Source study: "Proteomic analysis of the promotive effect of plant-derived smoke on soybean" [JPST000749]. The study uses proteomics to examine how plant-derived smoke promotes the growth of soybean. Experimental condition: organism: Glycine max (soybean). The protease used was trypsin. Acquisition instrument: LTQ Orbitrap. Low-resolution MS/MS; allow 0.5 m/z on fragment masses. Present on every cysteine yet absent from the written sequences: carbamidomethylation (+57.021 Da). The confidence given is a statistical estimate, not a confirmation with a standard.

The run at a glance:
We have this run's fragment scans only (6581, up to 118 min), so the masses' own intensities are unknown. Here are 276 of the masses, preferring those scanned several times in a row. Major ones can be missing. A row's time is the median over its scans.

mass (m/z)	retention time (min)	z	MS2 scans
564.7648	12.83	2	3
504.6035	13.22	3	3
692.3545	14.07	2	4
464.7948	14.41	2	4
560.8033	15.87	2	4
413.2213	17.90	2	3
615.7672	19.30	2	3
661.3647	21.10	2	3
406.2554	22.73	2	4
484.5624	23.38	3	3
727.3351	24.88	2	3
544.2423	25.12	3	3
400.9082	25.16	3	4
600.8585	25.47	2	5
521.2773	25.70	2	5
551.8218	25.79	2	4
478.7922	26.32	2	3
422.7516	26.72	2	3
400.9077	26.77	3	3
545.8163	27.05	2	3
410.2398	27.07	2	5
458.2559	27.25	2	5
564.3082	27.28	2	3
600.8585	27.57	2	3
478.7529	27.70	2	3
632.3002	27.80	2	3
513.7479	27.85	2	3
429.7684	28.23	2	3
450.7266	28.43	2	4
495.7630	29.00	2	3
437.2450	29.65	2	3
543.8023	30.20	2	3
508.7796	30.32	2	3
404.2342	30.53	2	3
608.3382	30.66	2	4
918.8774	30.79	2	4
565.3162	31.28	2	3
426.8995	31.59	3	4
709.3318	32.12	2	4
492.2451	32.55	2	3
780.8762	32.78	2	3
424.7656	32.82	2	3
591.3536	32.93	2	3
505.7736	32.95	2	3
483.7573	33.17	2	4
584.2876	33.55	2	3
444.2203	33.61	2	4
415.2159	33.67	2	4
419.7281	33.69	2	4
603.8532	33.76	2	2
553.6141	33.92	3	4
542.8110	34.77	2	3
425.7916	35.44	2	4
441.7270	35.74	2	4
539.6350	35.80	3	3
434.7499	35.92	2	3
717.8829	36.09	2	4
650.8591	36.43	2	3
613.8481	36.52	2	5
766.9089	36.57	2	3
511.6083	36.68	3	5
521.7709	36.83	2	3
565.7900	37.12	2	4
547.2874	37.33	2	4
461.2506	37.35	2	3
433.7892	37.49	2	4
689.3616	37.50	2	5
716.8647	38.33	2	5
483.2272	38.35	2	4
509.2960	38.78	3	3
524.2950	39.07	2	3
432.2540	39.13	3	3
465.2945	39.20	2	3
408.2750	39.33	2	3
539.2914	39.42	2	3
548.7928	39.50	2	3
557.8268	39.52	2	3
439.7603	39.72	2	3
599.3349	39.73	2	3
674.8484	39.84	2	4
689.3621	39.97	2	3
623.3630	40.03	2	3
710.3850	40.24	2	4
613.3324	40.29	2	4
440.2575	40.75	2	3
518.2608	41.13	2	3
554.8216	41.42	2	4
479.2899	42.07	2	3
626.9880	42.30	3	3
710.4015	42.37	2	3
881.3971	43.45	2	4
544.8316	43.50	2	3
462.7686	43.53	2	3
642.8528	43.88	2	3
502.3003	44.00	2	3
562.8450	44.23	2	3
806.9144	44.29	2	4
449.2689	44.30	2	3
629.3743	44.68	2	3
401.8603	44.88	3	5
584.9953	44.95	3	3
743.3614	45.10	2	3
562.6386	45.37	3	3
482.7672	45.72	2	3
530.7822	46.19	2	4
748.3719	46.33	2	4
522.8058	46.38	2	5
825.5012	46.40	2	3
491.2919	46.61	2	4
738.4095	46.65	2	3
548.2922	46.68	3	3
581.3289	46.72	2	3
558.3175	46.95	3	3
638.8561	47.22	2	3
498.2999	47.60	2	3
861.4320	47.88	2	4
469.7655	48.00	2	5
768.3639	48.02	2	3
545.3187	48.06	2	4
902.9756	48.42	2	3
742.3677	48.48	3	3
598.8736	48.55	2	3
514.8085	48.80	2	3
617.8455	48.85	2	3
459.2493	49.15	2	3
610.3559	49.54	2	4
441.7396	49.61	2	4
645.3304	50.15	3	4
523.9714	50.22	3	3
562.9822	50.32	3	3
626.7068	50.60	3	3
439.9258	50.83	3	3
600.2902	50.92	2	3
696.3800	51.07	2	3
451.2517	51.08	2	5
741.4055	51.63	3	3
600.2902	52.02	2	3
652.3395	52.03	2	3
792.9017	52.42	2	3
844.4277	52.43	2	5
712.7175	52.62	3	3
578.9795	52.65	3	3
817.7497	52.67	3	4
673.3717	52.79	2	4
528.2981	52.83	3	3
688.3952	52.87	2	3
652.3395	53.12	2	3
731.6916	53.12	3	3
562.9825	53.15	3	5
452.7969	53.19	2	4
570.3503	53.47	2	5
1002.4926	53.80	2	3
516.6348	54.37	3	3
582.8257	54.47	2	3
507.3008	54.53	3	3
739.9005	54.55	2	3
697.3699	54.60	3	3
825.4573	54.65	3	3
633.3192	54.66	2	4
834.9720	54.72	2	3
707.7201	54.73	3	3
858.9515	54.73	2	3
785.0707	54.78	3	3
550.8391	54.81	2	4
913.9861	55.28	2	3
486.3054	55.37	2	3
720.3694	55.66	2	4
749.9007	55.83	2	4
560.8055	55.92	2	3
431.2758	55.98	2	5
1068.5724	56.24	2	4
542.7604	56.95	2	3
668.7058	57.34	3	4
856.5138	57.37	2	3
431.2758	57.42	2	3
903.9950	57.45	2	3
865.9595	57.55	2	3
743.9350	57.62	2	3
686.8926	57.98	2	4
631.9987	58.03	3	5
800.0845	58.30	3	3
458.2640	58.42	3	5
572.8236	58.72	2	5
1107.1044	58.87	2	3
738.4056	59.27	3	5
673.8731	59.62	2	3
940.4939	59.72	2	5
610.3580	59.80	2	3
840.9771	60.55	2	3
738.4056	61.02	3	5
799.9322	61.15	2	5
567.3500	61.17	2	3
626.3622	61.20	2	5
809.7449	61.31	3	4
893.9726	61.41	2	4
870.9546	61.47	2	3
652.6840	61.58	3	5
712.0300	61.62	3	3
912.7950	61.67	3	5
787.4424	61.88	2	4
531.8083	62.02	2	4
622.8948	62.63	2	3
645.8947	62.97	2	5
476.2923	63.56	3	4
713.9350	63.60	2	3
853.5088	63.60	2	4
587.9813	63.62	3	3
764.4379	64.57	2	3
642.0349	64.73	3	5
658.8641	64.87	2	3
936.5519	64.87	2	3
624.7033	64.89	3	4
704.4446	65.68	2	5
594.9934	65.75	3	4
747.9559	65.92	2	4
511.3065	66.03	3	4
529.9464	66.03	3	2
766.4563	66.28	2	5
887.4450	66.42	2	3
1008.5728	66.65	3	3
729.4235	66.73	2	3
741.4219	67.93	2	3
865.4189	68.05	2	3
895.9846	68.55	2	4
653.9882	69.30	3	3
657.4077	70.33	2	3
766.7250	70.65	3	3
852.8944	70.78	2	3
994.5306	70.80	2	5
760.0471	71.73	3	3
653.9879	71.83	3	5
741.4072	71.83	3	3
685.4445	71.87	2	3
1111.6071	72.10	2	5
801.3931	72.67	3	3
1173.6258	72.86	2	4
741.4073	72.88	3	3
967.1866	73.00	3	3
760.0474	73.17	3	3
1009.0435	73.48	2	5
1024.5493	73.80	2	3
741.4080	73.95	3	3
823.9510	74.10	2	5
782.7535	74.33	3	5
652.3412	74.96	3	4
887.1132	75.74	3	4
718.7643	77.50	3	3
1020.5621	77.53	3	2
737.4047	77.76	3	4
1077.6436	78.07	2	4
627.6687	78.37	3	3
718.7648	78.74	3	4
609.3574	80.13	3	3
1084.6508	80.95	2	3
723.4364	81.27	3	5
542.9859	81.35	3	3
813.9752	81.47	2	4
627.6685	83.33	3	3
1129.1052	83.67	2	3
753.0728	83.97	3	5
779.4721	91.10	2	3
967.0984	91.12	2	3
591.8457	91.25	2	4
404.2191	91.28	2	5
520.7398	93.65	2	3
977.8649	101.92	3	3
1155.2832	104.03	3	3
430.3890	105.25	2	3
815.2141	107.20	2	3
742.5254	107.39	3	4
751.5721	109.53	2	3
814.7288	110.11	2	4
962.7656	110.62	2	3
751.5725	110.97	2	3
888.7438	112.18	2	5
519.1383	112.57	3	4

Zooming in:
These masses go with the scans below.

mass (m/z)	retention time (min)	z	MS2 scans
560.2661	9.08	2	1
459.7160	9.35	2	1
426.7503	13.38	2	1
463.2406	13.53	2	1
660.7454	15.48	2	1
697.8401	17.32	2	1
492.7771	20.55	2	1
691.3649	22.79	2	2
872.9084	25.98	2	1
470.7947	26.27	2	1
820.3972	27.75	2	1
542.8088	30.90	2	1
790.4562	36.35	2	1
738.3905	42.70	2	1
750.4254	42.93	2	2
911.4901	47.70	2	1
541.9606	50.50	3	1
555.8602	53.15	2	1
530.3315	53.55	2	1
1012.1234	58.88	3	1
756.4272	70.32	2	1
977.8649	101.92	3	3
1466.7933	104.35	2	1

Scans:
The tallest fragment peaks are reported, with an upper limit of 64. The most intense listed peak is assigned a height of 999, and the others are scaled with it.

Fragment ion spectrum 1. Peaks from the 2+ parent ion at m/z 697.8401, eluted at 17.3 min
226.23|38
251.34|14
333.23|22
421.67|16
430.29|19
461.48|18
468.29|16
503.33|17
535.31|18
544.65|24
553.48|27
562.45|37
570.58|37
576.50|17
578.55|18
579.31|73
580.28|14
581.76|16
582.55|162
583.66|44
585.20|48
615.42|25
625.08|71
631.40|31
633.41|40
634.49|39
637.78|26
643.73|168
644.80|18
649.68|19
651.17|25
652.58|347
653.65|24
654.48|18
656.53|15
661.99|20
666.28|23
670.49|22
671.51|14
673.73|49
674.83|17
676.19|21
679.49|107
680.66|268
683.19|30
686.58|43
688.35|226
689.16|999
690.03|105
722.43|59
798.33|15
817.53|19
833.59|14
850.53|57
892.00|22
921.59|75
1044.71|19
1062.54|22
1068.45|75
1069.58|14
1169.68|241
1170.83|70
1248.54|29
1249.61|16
Candidate sequences:
#1 PQTFAQCTQSVK (very strong)
Matched peaks: 226.23: b2, 333.23: y3, 562.45: y5, 689.16: p-H2O^2, 722.43: y6, 850.53: y7, 921.59: y8, 1062.54: b9, 1169.68: y10, 1170.83: y10 13C, 1248.54: b11, 1249.61: b11 13C

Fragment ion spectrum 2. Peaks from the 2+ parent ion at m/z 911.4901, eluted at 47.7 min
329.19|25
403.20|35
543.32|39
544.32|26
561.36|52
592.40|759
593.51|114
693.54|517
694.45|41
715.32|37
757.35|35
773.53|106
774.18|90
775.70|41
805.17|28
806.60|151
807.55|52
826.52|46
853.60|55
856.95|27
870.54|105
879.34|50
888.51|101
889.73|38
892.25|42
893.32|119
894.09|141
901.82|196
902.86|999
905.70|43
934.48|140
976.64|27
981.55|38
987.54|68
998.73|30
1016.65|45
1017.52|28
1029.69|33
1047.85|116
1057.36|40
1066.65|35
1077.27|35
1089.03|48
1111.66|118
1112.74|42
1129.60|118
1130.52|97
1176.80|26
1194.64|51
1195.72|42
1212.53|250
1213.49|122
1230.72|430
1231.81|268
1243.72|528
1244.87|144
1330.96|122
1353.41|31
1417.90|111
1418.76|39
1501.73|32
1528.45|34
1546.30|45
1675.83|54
Candidate sequences:
#1 LYGASSPVLQLTPSNFK (very strong)
Matched peaks: 561.36: b6-H2O, 592.40: y5, 593.51: y5 13C, 693.54: y6, 694.45: y6 13C, 757.35: b8-H2O, 773.53: y15^2, 775.70: b8, 806.60: y7, 807.55: y7 13C, 870.54: b9-H2O, 888.51: b9, 902.86: p-H2O^2, 934.48: y8, 998.73: b10-H2O, 1016.65: b10, 1017.52: b10 13C, 1029.69: y9-H2O, 1047.85: y9, 1111.66: b11-H2O, 1129.60: b11, 1130.52: b11 13C, 1230.72: b12, 1231.81: b12 13C, 1243.72: y11, 1244.87: y11 13C, 1330.96: y12, 1417.90: y13, 1418.76: y13 13C, 1675.83: b16

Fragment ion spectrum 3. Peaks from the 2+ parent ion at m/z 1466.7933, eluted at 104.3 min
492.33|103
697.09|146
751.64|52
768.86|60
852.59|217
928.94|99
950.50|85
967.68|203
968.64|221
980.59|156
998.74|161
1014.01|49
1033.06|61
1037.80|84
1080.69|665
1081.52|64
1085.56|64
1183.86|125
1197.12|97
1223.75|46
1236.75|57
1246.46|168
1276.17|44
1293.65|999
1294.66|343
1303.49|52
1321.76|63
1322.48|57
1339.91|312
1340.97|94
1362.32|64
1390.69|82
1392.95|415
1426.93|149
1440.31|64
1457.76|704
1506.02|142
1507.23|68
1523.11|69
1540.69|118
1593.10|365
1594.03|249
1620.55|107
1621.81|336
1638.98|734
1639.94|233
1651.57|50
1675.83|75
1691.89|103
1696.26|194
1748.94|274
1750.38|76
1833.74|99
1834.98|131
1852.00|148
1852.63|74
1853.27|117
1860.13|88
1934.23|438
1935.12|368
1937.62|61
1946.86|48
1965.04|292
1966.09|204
Candidate sequences:
#1 GGVIDTATGILGQGVSLVGGVIDTATSFLGR at M+1 (strong)
Matched peaks: 492.33: y4, 751.64: y7, 852.59: y8, 967.68: y9, 980.59: b11-H2O, 998.74: b11, 1037.80: b12-H2O, 1080.69: y10, 1081.52: y10 13C, 1183.86: b13, 1223.75: b14-NH3, 1236.75: y12, 1293.65: y13, 1294.66: y13 13C, 1303.49: y27^2, 1321.76: b15-H2O, 1339.91: b15, 1340.97: b15 13C, 1392.95: y14, 1426.93: b16, 1457.76: p-H2O^2, 1506.02: y15, 1523.11: b17-NH3, 1593.10: y16, 1594.03: y16 13C, 1638.98: b18, 1639.94: b18 13C, 1860.13: y19-NH3, 1934.23: y20, 1935.12: y20 13C

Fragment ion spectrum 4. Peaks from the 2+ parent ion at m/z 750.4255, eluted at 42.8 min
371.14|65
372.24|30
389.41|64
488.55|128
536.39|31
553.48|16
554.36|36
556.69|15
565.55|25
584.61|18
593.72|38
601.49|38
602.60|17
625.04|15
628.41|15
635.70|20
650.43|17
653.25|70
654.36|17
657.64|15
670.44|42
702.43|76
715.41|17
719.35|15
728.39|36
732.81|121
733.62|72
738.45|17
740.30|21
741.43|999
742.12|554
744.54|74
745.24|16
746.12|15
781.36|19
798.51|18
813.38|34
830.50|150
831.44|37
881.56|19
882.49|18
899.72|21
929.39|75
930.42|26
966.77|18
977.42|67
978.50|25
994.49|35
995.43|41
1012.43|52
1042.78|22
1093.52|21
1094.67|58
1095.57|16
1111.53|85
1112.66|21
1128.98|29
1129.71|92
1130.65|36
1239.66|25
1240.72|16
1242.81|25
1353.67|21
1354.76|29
Candidate sequences:
#1 QEISLVQTIVQNK (very strong)
Matched peaks: 389.41: y3, 488.55: y4, 554.36: b5-NH3, 565.55: y10^2, 601.49: y5, 602.60: y5 13C, 653.25: b6-NH3, 654.36: b6-NH3 13C, 670.44: b6, 702.43: y6, 741.43: p-H2O^2, 813.38: y7-NH3, 830.50: y7, 831.44: y7 13C, 994.49: b9-H2O, 995.43: b9-NH3, 1012.43: b9, 1042.78: y9, 1093.52: b10-H2O, 1094.67: b10-NH3, 1095.57: b10-NH3 13C, 1111.53: b10, 1129.71: y10, 1130.65: y10 13C, 1239.66: b11, 1240.72: b11 13C, 1242.81: y11, 1354.76: y12-NH3

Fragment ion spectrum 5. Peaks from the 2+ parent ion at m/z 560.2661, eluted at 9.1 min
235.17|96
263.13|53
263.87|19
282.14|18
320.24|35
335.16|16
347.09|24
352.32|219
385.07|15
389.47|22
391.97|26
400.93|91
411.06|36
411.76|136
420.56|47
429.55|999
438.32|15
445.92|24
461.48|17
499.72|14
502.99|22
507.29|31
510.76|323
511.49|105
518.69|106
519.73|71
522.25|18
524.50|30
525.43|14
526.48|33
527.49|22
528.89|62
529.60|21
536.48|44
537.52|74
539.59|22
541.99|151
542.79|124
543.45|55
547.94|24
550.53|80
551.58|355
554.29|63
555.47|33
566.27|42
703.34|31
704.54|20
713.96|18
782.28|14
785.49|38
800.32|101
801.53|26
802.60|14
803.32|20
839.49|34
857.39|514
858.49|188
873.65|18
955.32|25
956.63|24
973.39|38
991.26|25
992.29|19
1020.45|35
Candidate sequences:
#1 VYGPHCASTK (very strong)
Matched peaks: 235.17: a2, 263.13: b2, 320.24: b3, 335.16: y3, 352.32: y6^2, 400.93: y7^2, 429.55: y8^2, 510.76: y9^2, 551.58: p-H2O^2, 554.29: b5, 566.27: y5, 703.34: y6, 800.32: y7, 857.39: y8, 858.49: y8 13C, 955.32: b9-H2O, 973.39: b9, 1020.45: y9

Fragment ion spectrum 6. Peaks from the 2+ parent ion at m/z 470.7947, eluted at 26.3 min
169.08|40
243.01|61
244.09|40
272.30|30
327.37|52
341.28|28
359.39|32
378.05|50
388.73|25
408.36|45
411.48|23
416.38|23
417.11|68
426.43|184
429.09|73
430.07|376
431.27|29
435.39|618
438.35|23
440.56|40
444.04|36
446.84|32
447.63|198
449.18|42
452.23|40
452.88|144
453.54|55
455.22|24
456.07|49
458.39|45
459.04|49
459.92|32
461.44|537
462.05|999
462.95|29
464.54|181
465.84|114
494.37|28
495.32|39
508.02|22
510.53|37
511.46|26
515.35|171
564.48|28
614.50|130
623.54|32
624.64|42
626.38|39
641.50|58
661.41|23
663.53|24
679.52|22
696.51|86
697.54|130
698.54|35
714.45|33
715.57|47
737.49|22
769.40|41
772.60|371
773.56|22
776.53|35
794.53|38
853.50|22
Candidate sequences:
#1 APGTVGVVLK (very strong)
Matched peaks: 169.08: b2, 327.37: b4, 359.39: y3, 408.36: b5-H2O, 426.43: b5, 435.39: y9^2, 458.39: y4, 462.05: p-H2O^2, 515.35: y5, 564.48: b7-H2O, 614.50: y6, 663.53: b8-H2O, 697.54: y7-H2O, 715.57: y7, 772.60: y8, 773.56: y8 13C, 776.53: b9-H2O, 794.53: b9

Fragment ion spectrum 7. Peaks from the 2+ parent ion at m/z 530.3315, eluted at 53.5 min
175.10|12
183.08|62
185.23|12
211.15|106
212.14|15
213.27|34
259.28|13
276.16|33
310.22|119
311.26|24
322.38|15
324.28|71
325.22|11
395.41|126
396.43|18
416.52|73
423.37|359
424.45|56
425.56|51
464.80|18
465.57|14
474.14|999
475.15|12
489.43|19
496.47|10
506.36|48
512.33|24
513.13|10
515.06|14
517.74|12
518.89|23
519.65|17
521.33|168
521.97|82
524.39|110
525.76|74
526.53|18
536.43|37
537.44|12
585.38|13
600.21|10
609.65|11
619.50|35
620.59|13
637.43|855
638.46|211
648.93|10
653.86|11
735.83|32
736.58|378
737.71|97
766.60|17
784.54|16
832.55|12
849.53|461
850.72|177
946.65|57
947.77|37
Candidate sequences:
#1 LPLVTIFTR (very strong)
Matched peaks: 183.08: a2, 211.15: b2, 276.16: y2, 310.22: y5-H2O^2, 324.28: b3, 395.41: a4, 423.37: b4 or y3, 474.14: y8^2, 506.36: b5-H2O, 521.33: p-H2O^2, 524.39: b5, 536.43: y4, 537.44: y4 13C, 637.43: y5, 638.46: y5 13C, 736.58: y6, 737.71: y6 13C, 849.53: y7, 850.72: y7 13C, 946.65: y8, 947.77: y8 13C

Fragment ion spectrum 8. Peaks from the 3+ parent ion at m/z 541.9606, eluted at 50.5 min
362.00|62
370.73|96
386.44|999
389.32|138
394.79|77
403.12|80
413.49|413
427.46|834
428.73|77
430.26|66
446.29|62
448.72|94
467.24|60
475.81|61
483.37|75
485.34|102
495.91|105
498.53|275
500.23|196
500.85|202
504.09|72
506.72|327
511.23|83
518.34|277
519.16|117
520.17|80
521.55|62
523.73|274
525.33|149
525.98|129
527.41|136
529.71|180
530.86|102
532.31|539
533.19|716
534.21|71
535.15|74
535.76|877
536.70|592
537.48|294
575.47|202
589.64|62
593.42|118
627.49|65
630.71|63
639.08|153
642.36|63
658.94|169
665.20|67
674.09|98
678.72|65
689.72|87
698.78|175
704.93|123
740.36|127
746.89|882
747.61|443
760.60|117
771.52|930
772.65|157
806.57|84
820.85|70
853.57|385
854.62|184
Candidate sequences:
#1 MPNLHFLPVNISNK (very strong)
Matched peaks: 370.73: b6^2, 386.44: y7^2, 427.46: b7^2, 475.81: b8^2, 525.33: b9^2, 575.47: y5, 593.42: b5, 639.08: b11^2, 698.78: y12^2, 740.36: b6, 746.89: y13^2, 771.52: y7, 772.65: y7 13C, 853.57: b7, 854.62: b7 13C

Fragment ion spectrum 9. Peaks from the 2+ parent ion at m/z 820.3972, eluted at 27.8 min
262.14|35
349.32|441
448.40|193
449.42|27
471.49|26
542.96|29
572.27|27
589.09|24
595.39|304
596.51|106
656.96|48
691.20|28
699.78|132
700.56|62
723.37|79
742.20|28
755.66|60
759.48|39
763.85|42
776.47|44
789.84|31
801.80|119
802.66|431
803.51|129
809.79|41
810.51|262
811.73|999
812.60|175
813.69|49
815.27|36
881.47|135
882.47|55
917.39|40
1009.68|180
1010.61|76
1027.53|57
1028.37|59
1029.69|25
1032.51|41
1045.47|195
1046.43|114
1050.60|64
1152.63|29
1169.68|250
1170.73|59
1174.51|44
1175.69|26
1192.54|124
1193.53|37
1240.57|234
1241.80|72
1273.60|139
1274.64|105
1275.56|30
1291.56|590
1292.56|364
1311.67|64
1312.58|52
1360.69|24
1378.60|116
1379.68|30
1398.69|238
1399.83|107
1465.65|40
Candidate sequences:
#1 LQSAACQASQFVSSR (very strong)
Matched peaks: 262.14: y2, 349.32: y3, 448.40: y4, 449.42: y4 13C, 471.49: b5, 595.39: y5, 596.51: y5 13C, 699.78: y13^2, 723.37: y6, 759.48: b7, 763.85: y14^2, 810.51: y7, 811.73: p-H2O^2, 881.47: y8, 882.47: y8 13C, 917.39: b9, 1009.68: y9, 1010.61: y9 13C, 1027.53: b10-H2O, 1028.37: b10-NH3, 1045.47: b10, 1046.43: b10 13C, 1152.63: y10-NH3, 1169.68: y10, 1170.73: y10 13C, 1174.51: b11-H2O, 1192.54: b11, 1193.53: b11 13C, 1240.57: y11, 1273.60: b12-H2O, 1291.56: b12, 1292.56: b12 13C, 1311.67: y12, 1312.58: y12 13C, 1360.69: b13-H2O, 1378.60: b13, 1379.68: b13 13C, 1398.69: y13, 1399.83: y13 13C, 1465.65: b14

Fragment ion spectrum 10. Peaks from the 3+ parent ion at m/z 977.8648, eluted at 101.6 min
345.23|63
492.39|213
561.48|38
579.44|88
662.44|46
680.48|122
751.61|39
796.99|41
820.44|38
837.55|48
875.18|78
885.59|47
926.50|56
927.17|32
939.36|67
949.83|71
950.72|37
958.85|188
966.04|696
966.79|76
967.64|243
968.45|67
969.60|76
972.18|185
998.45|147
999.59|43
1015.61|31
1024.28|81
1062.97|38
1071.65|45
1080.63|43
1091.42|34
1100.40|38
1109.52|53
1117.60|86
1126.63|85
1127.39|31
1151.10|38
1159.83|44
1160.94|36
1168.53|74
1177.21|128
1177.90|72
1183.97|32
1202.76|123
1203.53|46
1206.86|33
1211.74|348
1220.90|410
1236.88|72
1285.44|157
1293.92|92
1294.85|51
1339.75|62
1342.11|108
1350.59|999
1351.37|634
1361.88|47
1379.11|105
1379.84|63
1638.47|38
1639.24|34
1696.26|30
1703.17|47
Candidate sequences:
#1 GGVIDTATGILGQGVSLVGGVIDTATSFLGR (very strong)
Matched peaks: 345.23: y3, 492.39: y4, 561.48: y5-H2O, 579.44: y5, 662.44: y6-H2O, 680.48: y6, 751.61: y7, 796.99: y16^2, 837.55: y17-H2O^2, 875.18: y18^2, 885.59: b10, 939.36: y19^2, 958.85: y20-H2O^2, 967.64: y9 or y20^2, 972.18: p-H2O^3, 998.45: b11, 999.59: b11 13C, 1024.28: y21^2, 1071.65: y22-H2O^2, 1080.63: y10, 1091.42: b24^2, 1117.60: b25-H2O^2, 1126.63: b25^2, 1159.83: y24^2, 1177.21: b26^2, 1211.74: b27-H2O^2, 1220.90: b27^2, 1285.44: b28-H2O^2, 1293.92: y13, 1294.85: y13 13C, 1339.75: b15, 1342.11: b29-H2O^2, 1350.59: b29^2, 1379.11: b30^2

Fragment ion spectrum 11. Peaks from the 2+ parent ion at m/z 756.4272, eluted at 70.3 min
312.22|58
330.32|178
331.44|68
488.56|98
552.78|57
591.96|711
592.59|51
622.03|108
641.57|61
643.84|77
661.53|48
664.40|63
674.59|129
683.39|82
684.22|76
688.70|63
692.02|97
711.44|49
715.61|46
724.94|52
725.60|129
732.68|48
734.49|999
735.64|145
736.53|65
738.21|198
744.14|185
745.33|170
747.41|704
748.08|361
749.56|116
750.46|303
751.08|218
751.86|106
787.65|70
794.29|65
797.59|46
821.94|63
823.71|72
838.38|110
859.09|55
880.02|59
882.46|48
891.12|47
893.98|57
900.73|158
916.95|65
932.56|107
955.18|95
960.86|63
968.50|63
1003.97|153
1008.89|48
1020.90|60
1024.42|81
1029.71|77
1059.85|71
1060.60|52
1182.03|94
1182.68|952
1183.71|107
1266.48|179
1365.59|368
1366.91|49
Candidate sequences:
#1 (+42.01)-STVPGQLIWEIVK (very strong)
Matched peaks: 312.22: b3-H2O, 330.32: b3, 488.56: y4, 591.96: y10^2, 641.57: y11^2, 674.59: y5, 692.02: y12^2, 725.60: b7, 747.41: p-H2O^2, 787.65: y6, 838.38: b8, 900.73: y7, 1182.68: y10, 1183.71: y10 13C, 1365.59: b12

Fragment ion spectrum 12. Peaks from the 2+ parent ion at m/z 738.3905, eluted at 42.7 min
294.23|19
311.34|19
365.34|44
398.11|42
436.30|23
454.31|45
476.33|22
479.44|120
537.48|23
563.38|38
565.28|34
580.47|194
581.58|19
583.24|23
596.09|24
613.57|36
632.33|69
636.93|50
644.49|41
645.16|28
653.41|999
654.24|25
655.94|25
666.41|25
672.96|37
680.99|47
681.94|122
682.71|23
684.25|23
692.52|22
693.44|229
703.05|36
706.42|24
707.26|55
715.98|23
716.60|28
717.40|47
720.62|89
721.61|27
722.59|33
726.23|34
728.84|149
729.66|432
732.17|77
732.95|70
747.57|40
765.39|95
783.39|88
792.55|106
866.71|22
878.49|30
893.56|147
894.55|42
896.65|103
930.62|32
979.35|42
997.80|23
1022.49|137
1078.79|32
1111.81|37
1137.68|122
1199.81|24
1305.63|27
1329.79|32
Candidate sequences:
#1 IGPADETVITNAFK (very strong)
Matched peaks: 294.23: y2, 311.34: a4, 365.34: y3, 436.30: b5-H2O, 454.31: b5, 479.44: y4, 563.38: y5-NH3, 565.28: b6-H2O, 580.47: y5, 581.58: y5 13C, 583.24: b6, 653.41: y12^2, 666.41: b7-H2O, 681.94: y13^2, 693.44: y6, 729.66: p-H2O^2, 765.39: b8-H2O, 783.39: b8, 792.55: y7, 878.49: b9-H2O, 893.56: y8, 894.55: y8 13C, 896.65: b9, 1022.49: y9, 1137.68: y10, 1329.79: b13

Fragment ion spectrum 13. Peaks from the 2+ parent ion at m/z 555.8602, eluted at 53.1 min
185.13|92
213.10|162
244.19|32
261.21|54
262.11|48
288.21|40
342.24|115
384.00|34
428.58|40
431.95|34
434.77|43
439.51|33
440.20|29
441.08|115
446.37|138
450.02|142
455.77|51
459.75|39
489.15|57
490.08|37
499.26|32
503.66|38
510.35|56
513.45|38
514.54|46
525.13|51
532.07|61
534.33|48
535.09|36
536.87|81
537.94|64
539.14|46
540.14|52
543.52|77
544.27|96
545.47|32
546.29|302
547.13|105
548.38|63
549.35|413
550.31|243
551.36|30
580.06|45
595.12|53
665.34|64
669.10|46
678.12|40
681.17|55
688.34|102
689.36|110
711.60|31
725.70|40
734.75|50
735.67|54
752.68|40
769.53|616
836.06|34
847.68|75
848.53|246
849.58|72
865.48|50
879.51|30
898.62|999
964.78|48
Candidate sequences:
#1 LVEPLLSLVK (very strong)
Matched peaks: 185.13: a2, 213.10: b2, 342.24: b3, 441.08: y8-H2O^2, 446.37: y4, 450.02: y8^2, 534.33: b5-H2O, 665.34: b6, 769.53: y7, 848.53: b8-NH3, 849.58: b8-NH3 13C, 865.48: b8, 898.62: y8

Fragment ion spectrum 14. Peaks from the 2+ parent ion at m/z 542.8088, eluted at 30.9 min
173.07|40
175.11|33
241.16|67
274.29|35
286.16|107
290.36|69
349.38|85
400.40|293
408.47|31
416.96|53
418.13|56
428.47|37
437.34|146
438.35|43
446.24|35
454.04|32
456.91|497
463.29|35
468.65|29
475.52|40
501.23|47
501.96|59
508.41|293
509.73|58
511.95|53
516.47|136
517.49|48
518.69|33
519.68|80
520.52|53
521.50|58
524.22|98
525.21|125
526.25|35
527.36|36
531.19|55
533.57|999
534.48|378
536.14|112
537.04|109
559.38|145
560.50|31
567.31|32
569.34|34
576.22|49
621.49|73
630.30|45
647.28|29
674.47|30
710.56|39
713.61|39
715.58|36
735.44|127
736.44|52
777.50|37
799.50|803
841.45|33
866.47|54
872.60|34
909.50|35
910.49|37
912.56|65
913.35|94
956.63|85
Candidate sequences:
#1 TALPNLNSVR (strong)
Matched peaks: 173.07: b2, 175.11: y1, 274.29: y2, 286.16: b3, 400.40: y7^2, 456.91: y8^2, 533.57: p-H2O^2, 799.50: y7, 910.49: b9, 912.56: y8

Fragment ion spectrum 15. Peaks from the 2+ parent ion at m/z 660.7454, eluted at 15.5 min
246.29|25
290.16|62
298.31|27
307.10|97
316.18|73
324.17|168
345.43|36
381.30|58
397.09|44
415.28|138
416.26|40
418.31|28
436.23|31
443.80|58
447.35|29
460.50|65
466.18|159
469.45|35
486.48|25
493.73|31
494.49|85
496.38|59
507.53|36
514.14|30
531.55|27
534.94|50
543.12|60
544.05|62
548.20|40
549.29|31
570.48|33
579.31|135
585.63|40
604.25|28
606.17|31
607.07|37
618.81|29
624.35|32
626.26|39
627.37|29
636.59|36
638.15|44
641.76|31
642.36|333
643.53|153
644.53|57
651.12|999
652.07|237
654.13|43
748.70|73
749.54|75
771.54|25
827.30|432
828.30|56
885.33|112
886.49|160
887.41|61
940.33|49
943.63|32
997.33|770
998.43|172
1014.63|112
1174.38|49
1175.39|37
Candidate sequences:
#1 YCGICCAECK (very strong)
Matched peaks: 290.16: y2-NH3, 307.10: y2, 324.17: b2, 381.30: b3, 436.23: y3, 466.18: a4, 494.49: b4, 579.31: y9^2, 654.13: b5, 827.30: y6, 828.30: y6 13C, 885.33: b7, 940.33: y7, 997.33: y8, 998.43: y8 13C, 1014.63: b8, 1174.38: b9, 1175.39: b9 13C

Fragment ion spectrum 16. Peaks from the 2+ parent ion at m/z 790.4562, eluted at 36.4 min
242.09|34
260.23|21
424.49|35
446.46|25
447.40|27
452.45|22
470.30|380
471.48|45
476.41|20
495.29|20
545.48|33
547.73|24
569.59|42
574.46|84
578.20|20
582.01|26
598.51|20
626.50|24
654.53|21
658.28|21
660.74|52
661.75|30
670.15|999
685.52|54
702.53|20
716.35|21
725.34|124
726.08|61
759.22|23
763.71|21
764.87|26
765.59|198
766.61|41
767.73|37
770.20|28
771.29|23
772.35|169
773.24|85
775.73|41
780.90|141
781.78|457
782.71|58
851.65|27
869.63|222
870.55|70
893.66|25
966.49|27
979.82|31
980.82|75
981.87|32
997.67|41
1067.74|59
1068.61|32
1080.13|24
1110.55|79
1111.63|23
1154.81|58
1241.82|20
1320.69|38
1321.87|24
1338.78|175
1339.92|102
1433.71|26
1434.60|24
Candidate sequences:
#1 (+42.01)-AQPSSSSKPVVPLLK (very strong)
Matched peaks: 260.23: y2, 447.40: y8^2, 452.45: y4-H2O, 470.30: y4, 471.48: y4 13C, 495.29: b5-H2O, 569.59: y5, 670.15: y13^2, 725.34: y14-H2O^2 or y14-NH3^2, 765.59: y7, 766.61: y7 13C, 781.78: p-H2O^2, 893.66: y8, 980.82: y9, 981.87: y9 13C, 1067.74: y10, 1068.61: y10 13C, 1110.55: b11, 1111.63: b11 13C, 1154.81: y11, 1241.82: y12, 1320.69: b13, 1338.78: y13, 1339.92: y13 13C, 1433.71: b14, 1434.60: b14 13C

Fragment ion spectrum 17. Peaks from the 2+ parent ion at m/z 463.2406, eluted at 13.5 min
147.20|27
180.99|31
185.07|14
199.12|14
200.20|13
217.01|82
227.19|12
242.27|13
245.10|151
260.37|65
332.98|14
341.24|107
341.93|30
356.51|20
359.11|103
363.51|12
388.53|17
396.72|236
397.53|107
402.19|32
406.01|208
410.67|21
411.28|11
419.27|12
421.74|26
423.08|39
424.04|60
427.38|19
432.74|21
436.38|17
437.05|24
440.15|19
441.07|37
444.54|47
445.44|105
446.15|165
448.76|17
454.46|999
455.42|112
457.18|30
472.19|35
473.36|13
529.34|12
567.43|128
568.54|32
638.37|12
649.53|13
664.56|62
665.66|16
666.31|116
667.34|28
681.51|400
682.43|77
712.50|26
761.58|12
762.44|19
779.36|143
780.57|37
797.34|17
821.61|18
Candidate sequences:
#1 DENLGHLK (very strong)
Matched peaks: 147.20: y1, 217.01: a2, 245.10: b2, 260.37: y2, 341.24: b3-H2O or y6^2, 359.11: b3, 396.72: y7-H2O^2, 406.01: y7^2, 472.19: b4, 473.36: b4 13C, 567.43: y5, 568.54: y5 13C, 664.56: y6-NH3, 665.66: y6-NH3 13C, 666.31: b6, 667.34: b6 13C, 681.51: y6, 682.43: y6 13C, 779.36: b7

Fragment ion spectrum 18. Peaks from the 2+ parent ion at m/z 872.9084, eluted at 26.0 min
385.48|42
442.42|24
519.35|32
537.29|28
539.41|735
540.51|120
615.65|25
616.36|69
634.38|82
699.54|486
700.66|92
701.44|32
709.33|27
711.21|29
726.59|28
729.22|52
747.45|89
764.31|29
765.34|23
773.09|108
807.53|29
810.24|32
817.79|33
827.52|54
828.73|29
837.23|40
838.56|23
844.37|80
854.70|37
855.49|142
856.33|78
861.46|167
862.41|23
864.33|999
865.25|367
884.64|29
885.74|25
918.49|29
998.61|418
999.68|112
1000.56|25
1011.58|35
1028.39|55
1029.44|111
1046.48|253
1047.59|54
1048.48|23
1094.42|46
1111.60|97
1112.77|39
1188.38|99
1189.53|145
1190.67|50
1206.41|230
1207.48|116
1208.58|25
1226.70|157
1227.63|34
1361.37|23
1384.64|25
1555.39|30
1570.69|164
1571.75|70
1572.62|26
Candidate sequences:
#1 ISCSADINGQCPGPLR (very strong)
Matched peaks: 385.48: y3, 442.42: y4, 519.35: b5, 539.41: y5, 540.51: y5 13C, 616.36: b6-H2O, 634.38: b6, 699.54: y6, 700.66: y6 13C, 747.45: b7, 773.09: y14^2, 827.52: y7, 844.37: b8-NH3, 861.46: b8, 862.41: b8 13C, 864.33: p-H2O^2, 884.64: y8, 918.49: b9, 998.61: y9, 999.68: y9 13C, 1028.39: b10-H2O, 1029.44: b10-NH3, 1046.48: b10, 1047.59: b10 13C, 1111.60: y10, 1112.77: y10 13C, 1188.38: b11-H2O, 1189.53: b11-NH3, 1190.67: b11-NH3 13C, 1206.41: b11, 1207.48: b11 13C, 1226.70: y11, 1227.63: y11 13C, 1384.64: y13, 1570.69: b15, 1571.75: b15 13C

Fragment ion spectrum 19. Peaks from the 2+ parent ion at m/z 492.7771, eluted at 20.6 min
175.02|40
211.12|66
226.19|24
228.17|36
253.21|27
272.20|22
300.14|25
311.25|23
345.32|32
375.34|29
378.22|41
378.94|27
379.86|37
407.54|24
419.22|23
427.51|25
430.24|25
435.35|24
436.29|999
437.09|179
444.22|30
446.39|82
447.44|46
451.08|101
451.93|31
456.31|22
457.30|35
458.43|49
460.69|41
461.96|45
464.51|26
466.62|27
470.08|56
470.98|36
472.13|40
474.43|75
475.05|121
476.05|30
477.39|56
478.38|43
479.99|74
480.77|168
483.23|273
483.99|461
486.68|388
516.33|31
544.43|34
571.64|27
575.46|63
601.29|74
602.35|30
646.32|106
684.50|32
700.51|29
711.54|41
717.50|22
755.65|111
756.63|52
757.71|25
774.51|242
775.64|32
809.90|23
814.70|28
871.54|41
Candidate sequences:
#1 IPGAAEASIR (very strong)
Matched peaks: 211.12: b2, 311.25: a4, 375.34: y3, 436.29: y9^2, 446.39: y4, 483.99: p-H2O^2, 575.46: y5, 646.32: y6, 717.50: y7, 774.51: y8, 775.64: y8 13C, 871.54: y9

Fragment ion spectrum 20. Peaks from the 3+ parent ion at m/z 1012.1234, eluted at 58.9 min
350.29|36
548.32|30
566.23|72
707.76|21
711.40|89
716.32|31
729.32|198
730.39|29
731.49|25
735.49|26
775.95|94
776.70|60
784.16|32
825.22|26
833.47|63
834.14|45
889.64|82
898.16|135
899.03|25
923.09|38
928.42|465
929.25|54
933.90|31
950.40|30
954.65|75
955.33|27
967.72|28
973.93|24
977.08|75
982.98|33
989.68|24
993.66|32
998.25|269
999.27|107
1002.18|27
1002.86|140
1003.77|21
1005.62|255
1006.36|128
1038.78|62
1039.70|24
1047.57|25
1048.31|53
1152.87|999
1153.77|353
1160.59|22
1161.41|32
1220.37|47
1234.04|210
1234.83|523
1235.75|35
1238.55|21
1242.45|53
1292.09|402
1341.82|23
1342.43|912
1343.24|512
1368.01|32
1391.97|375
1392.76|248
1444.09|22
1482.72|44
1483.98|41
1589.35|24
Candidate sequences:
#1 SYVTDYPIVSIEDPFDQDDWEHYAK at M+2 (moderate)
#2 SYVTDYPIVSIEDPFDQ(+0.98)DDWEHYAK at M+1 (very weak)
The extra dalton could be deamidation or an isotope peak.
Matched peaks (best match): 350.29: b3, 548.32: b5-H2O, 566.23: b5, 711.40: b6-H2O, 729.32: b6, 730.39: b6 13C, 775.95: y12^2, 898.16: y14^2, 928.42: y23^3, 954.65: y15^2, 998.25: y16^2, 1005.62: p-H2O^3, 1047.57: y17^2, 1152.87: y19^2, 1234.04: y20^2, 1238.55: b11, 1342.43: y22^2, 1391.97: y23^2, 1482.72: b13

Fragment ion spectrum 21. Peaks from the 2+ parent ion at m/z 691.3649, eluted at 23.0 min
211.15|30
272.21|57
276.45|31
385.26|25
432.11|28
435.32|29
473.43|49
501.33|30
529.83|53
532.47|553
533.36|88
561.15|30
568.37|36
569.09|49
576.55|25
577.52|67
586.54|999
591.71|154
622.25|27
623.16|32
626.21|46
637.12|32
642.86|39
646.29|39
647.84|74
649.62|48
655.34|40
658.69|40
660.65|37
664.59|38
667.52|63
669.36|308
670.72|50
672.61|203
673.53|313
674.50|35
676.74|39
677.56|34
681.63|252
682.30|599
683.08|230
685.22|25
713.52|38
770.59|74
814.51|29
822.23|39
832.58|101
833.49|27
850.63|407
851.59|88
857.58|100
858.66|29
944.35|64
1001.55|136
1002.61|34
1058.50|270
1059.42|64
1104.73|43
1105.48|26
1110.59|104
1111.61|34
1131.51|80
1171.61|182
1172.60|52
Candidate sequences:
#1 PILGGSSTHPYPR (very strong)
Matched peaks: 211.15: b2, 272.21: y2, 435.32: y3, 501.33: y9^2, 529.83: y10^2, 532.47: y4, 533.36: y4 13C, 586.54: y11^2, 669.36: y5, 682.30: p-H2O^2, 713.52: b8, 770.59: y6, 832.58: b9-H2O, 833.49: b9-H2O 13C, 850.63: b9, 851.59: b9 13C, 857.58: y7, 858.66: y7 13C, 1001.55: y9, 1002.61: y9 13C, 1058.50: y10, 1059.42: y10 13C, 1110.59: b11, 1111.61: b11 13C, 1171.61: y11, 1172.60: y11 13C

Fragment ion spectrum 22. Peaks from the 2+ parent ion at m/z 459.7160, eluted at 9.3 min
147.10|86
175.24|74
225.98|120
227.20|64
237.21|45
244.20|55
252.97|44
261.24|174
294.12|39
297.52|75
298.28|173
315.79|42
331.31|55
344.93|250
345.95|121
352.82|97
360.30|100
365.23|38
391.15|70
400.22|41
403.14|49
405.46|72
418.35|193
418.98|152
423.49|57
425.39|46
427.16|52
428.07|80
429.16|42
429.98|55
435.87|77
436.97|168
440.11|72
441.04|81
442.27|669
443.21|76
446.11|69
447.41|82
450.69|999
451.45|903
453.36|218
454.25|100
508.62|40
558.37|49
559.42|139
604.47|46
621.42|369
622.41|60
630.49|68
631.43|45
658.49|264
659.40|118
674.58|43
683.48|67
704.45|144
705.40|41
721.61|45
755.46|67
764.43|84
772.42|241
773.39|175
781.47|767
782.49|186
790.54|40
Candidate sequences:
#1 HCNFVNK (very strong)
Matched peaks: 147.10: y1, 244.20: y2-NH3, 261.24: y2, 298.28: b2, 360.30: y3, 450.69: p-H2O^2, 559.42: b4, 604.47: y5-NH3, 621.42: y5, 622.41: y5 13C, 658.49: b5, 659.40: b5 13C, 755.46: b6-NH3, 764.43: y6-NH3, 772.42: b6, 781.47: y6, 782.49: y6 13C

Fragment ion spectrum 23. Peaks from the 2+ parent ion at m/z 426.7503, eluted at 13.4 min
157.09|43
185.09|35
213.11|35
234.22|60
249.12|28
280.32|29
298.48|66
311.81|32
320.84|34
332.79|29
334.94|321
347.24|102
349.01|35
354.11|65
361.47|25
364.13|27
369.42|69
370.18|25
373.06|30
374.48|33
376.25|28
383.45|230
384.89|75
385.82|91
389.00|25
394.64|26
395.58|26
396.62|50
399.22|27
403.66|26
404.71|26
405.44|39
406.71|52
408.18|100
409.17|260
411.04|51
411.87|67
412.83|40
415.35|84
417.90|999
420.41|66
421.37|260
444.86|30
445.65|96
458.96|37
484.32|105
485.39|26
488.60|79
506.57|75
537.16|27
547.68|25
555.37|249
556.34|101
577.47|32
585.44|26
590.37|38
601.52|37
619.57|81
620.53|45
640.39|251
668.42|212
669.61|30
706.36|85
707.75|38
Candidate sequences:
#1 SPIAHISK (weak)
#2 SPIAHLSK (weak)
Leucine and isoleucine cannot be told apart here.
Matched peaks (best match): 157.09: a2, 185.09: b2, 234.22: y2, 280.32: b3-H2O, 334.94: y6^2, 347.24: y3, 383.45: y7^2, 417.90: p-H2O^2, 484.32: y4, 485.39: y4 13C, 555.37: y5, 556.34: y5 13C, 619.57: b6, 668.42: y6, 669.61: y6 13C, 706.36: b7

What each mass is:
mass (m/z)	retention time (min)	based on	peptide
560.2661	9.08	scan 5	VYGPHCASTK
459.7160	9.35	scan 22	HCNFVNK
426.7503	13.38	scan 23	SPIAHISK (I or L uncertain)
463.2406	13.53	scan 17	DENLGHLK
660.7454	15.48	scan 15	YCGICCAECK
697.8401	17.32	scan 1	PQTFAQCTQSVK
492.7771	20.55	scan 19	IPGAAEASIR
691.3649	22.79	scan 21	PILGGSSTHPYPR
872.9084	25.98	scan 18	ISCSADINGQCPGPLR
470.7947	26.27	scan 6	APGTVGVVLK
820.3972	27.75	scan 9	LQSAACQASQFVSSR
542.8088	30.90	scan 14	TALPNLNSVR
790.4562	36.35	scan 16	(+42.01)-AQPSSSSKPVVPLLK
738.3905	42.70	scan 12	IGPADETVITNAFK
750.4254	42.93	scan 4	QEISLVQTIVQNK
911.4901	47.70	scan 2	LYGASSPVLQLTPSNFK
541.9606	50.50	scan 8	MPNLHFLPVNISNK
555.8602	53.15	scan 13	LVEPLLSLVK
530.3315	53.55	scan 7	LPLVTIFTR
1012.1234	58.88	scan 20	SYVTDYPIVSIEDPFDQDDWEHYAK at M+2 (uncertain)
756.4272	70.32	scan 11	(+42.01)-STVPGQLIWEIVK
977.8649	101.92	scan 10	GGVIDTATGILGQGVSLVGGVIDTATSFLGR
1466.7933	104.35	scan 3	GGVIDTATGILGQGVSLVGGVIDTATSFLGR at M+1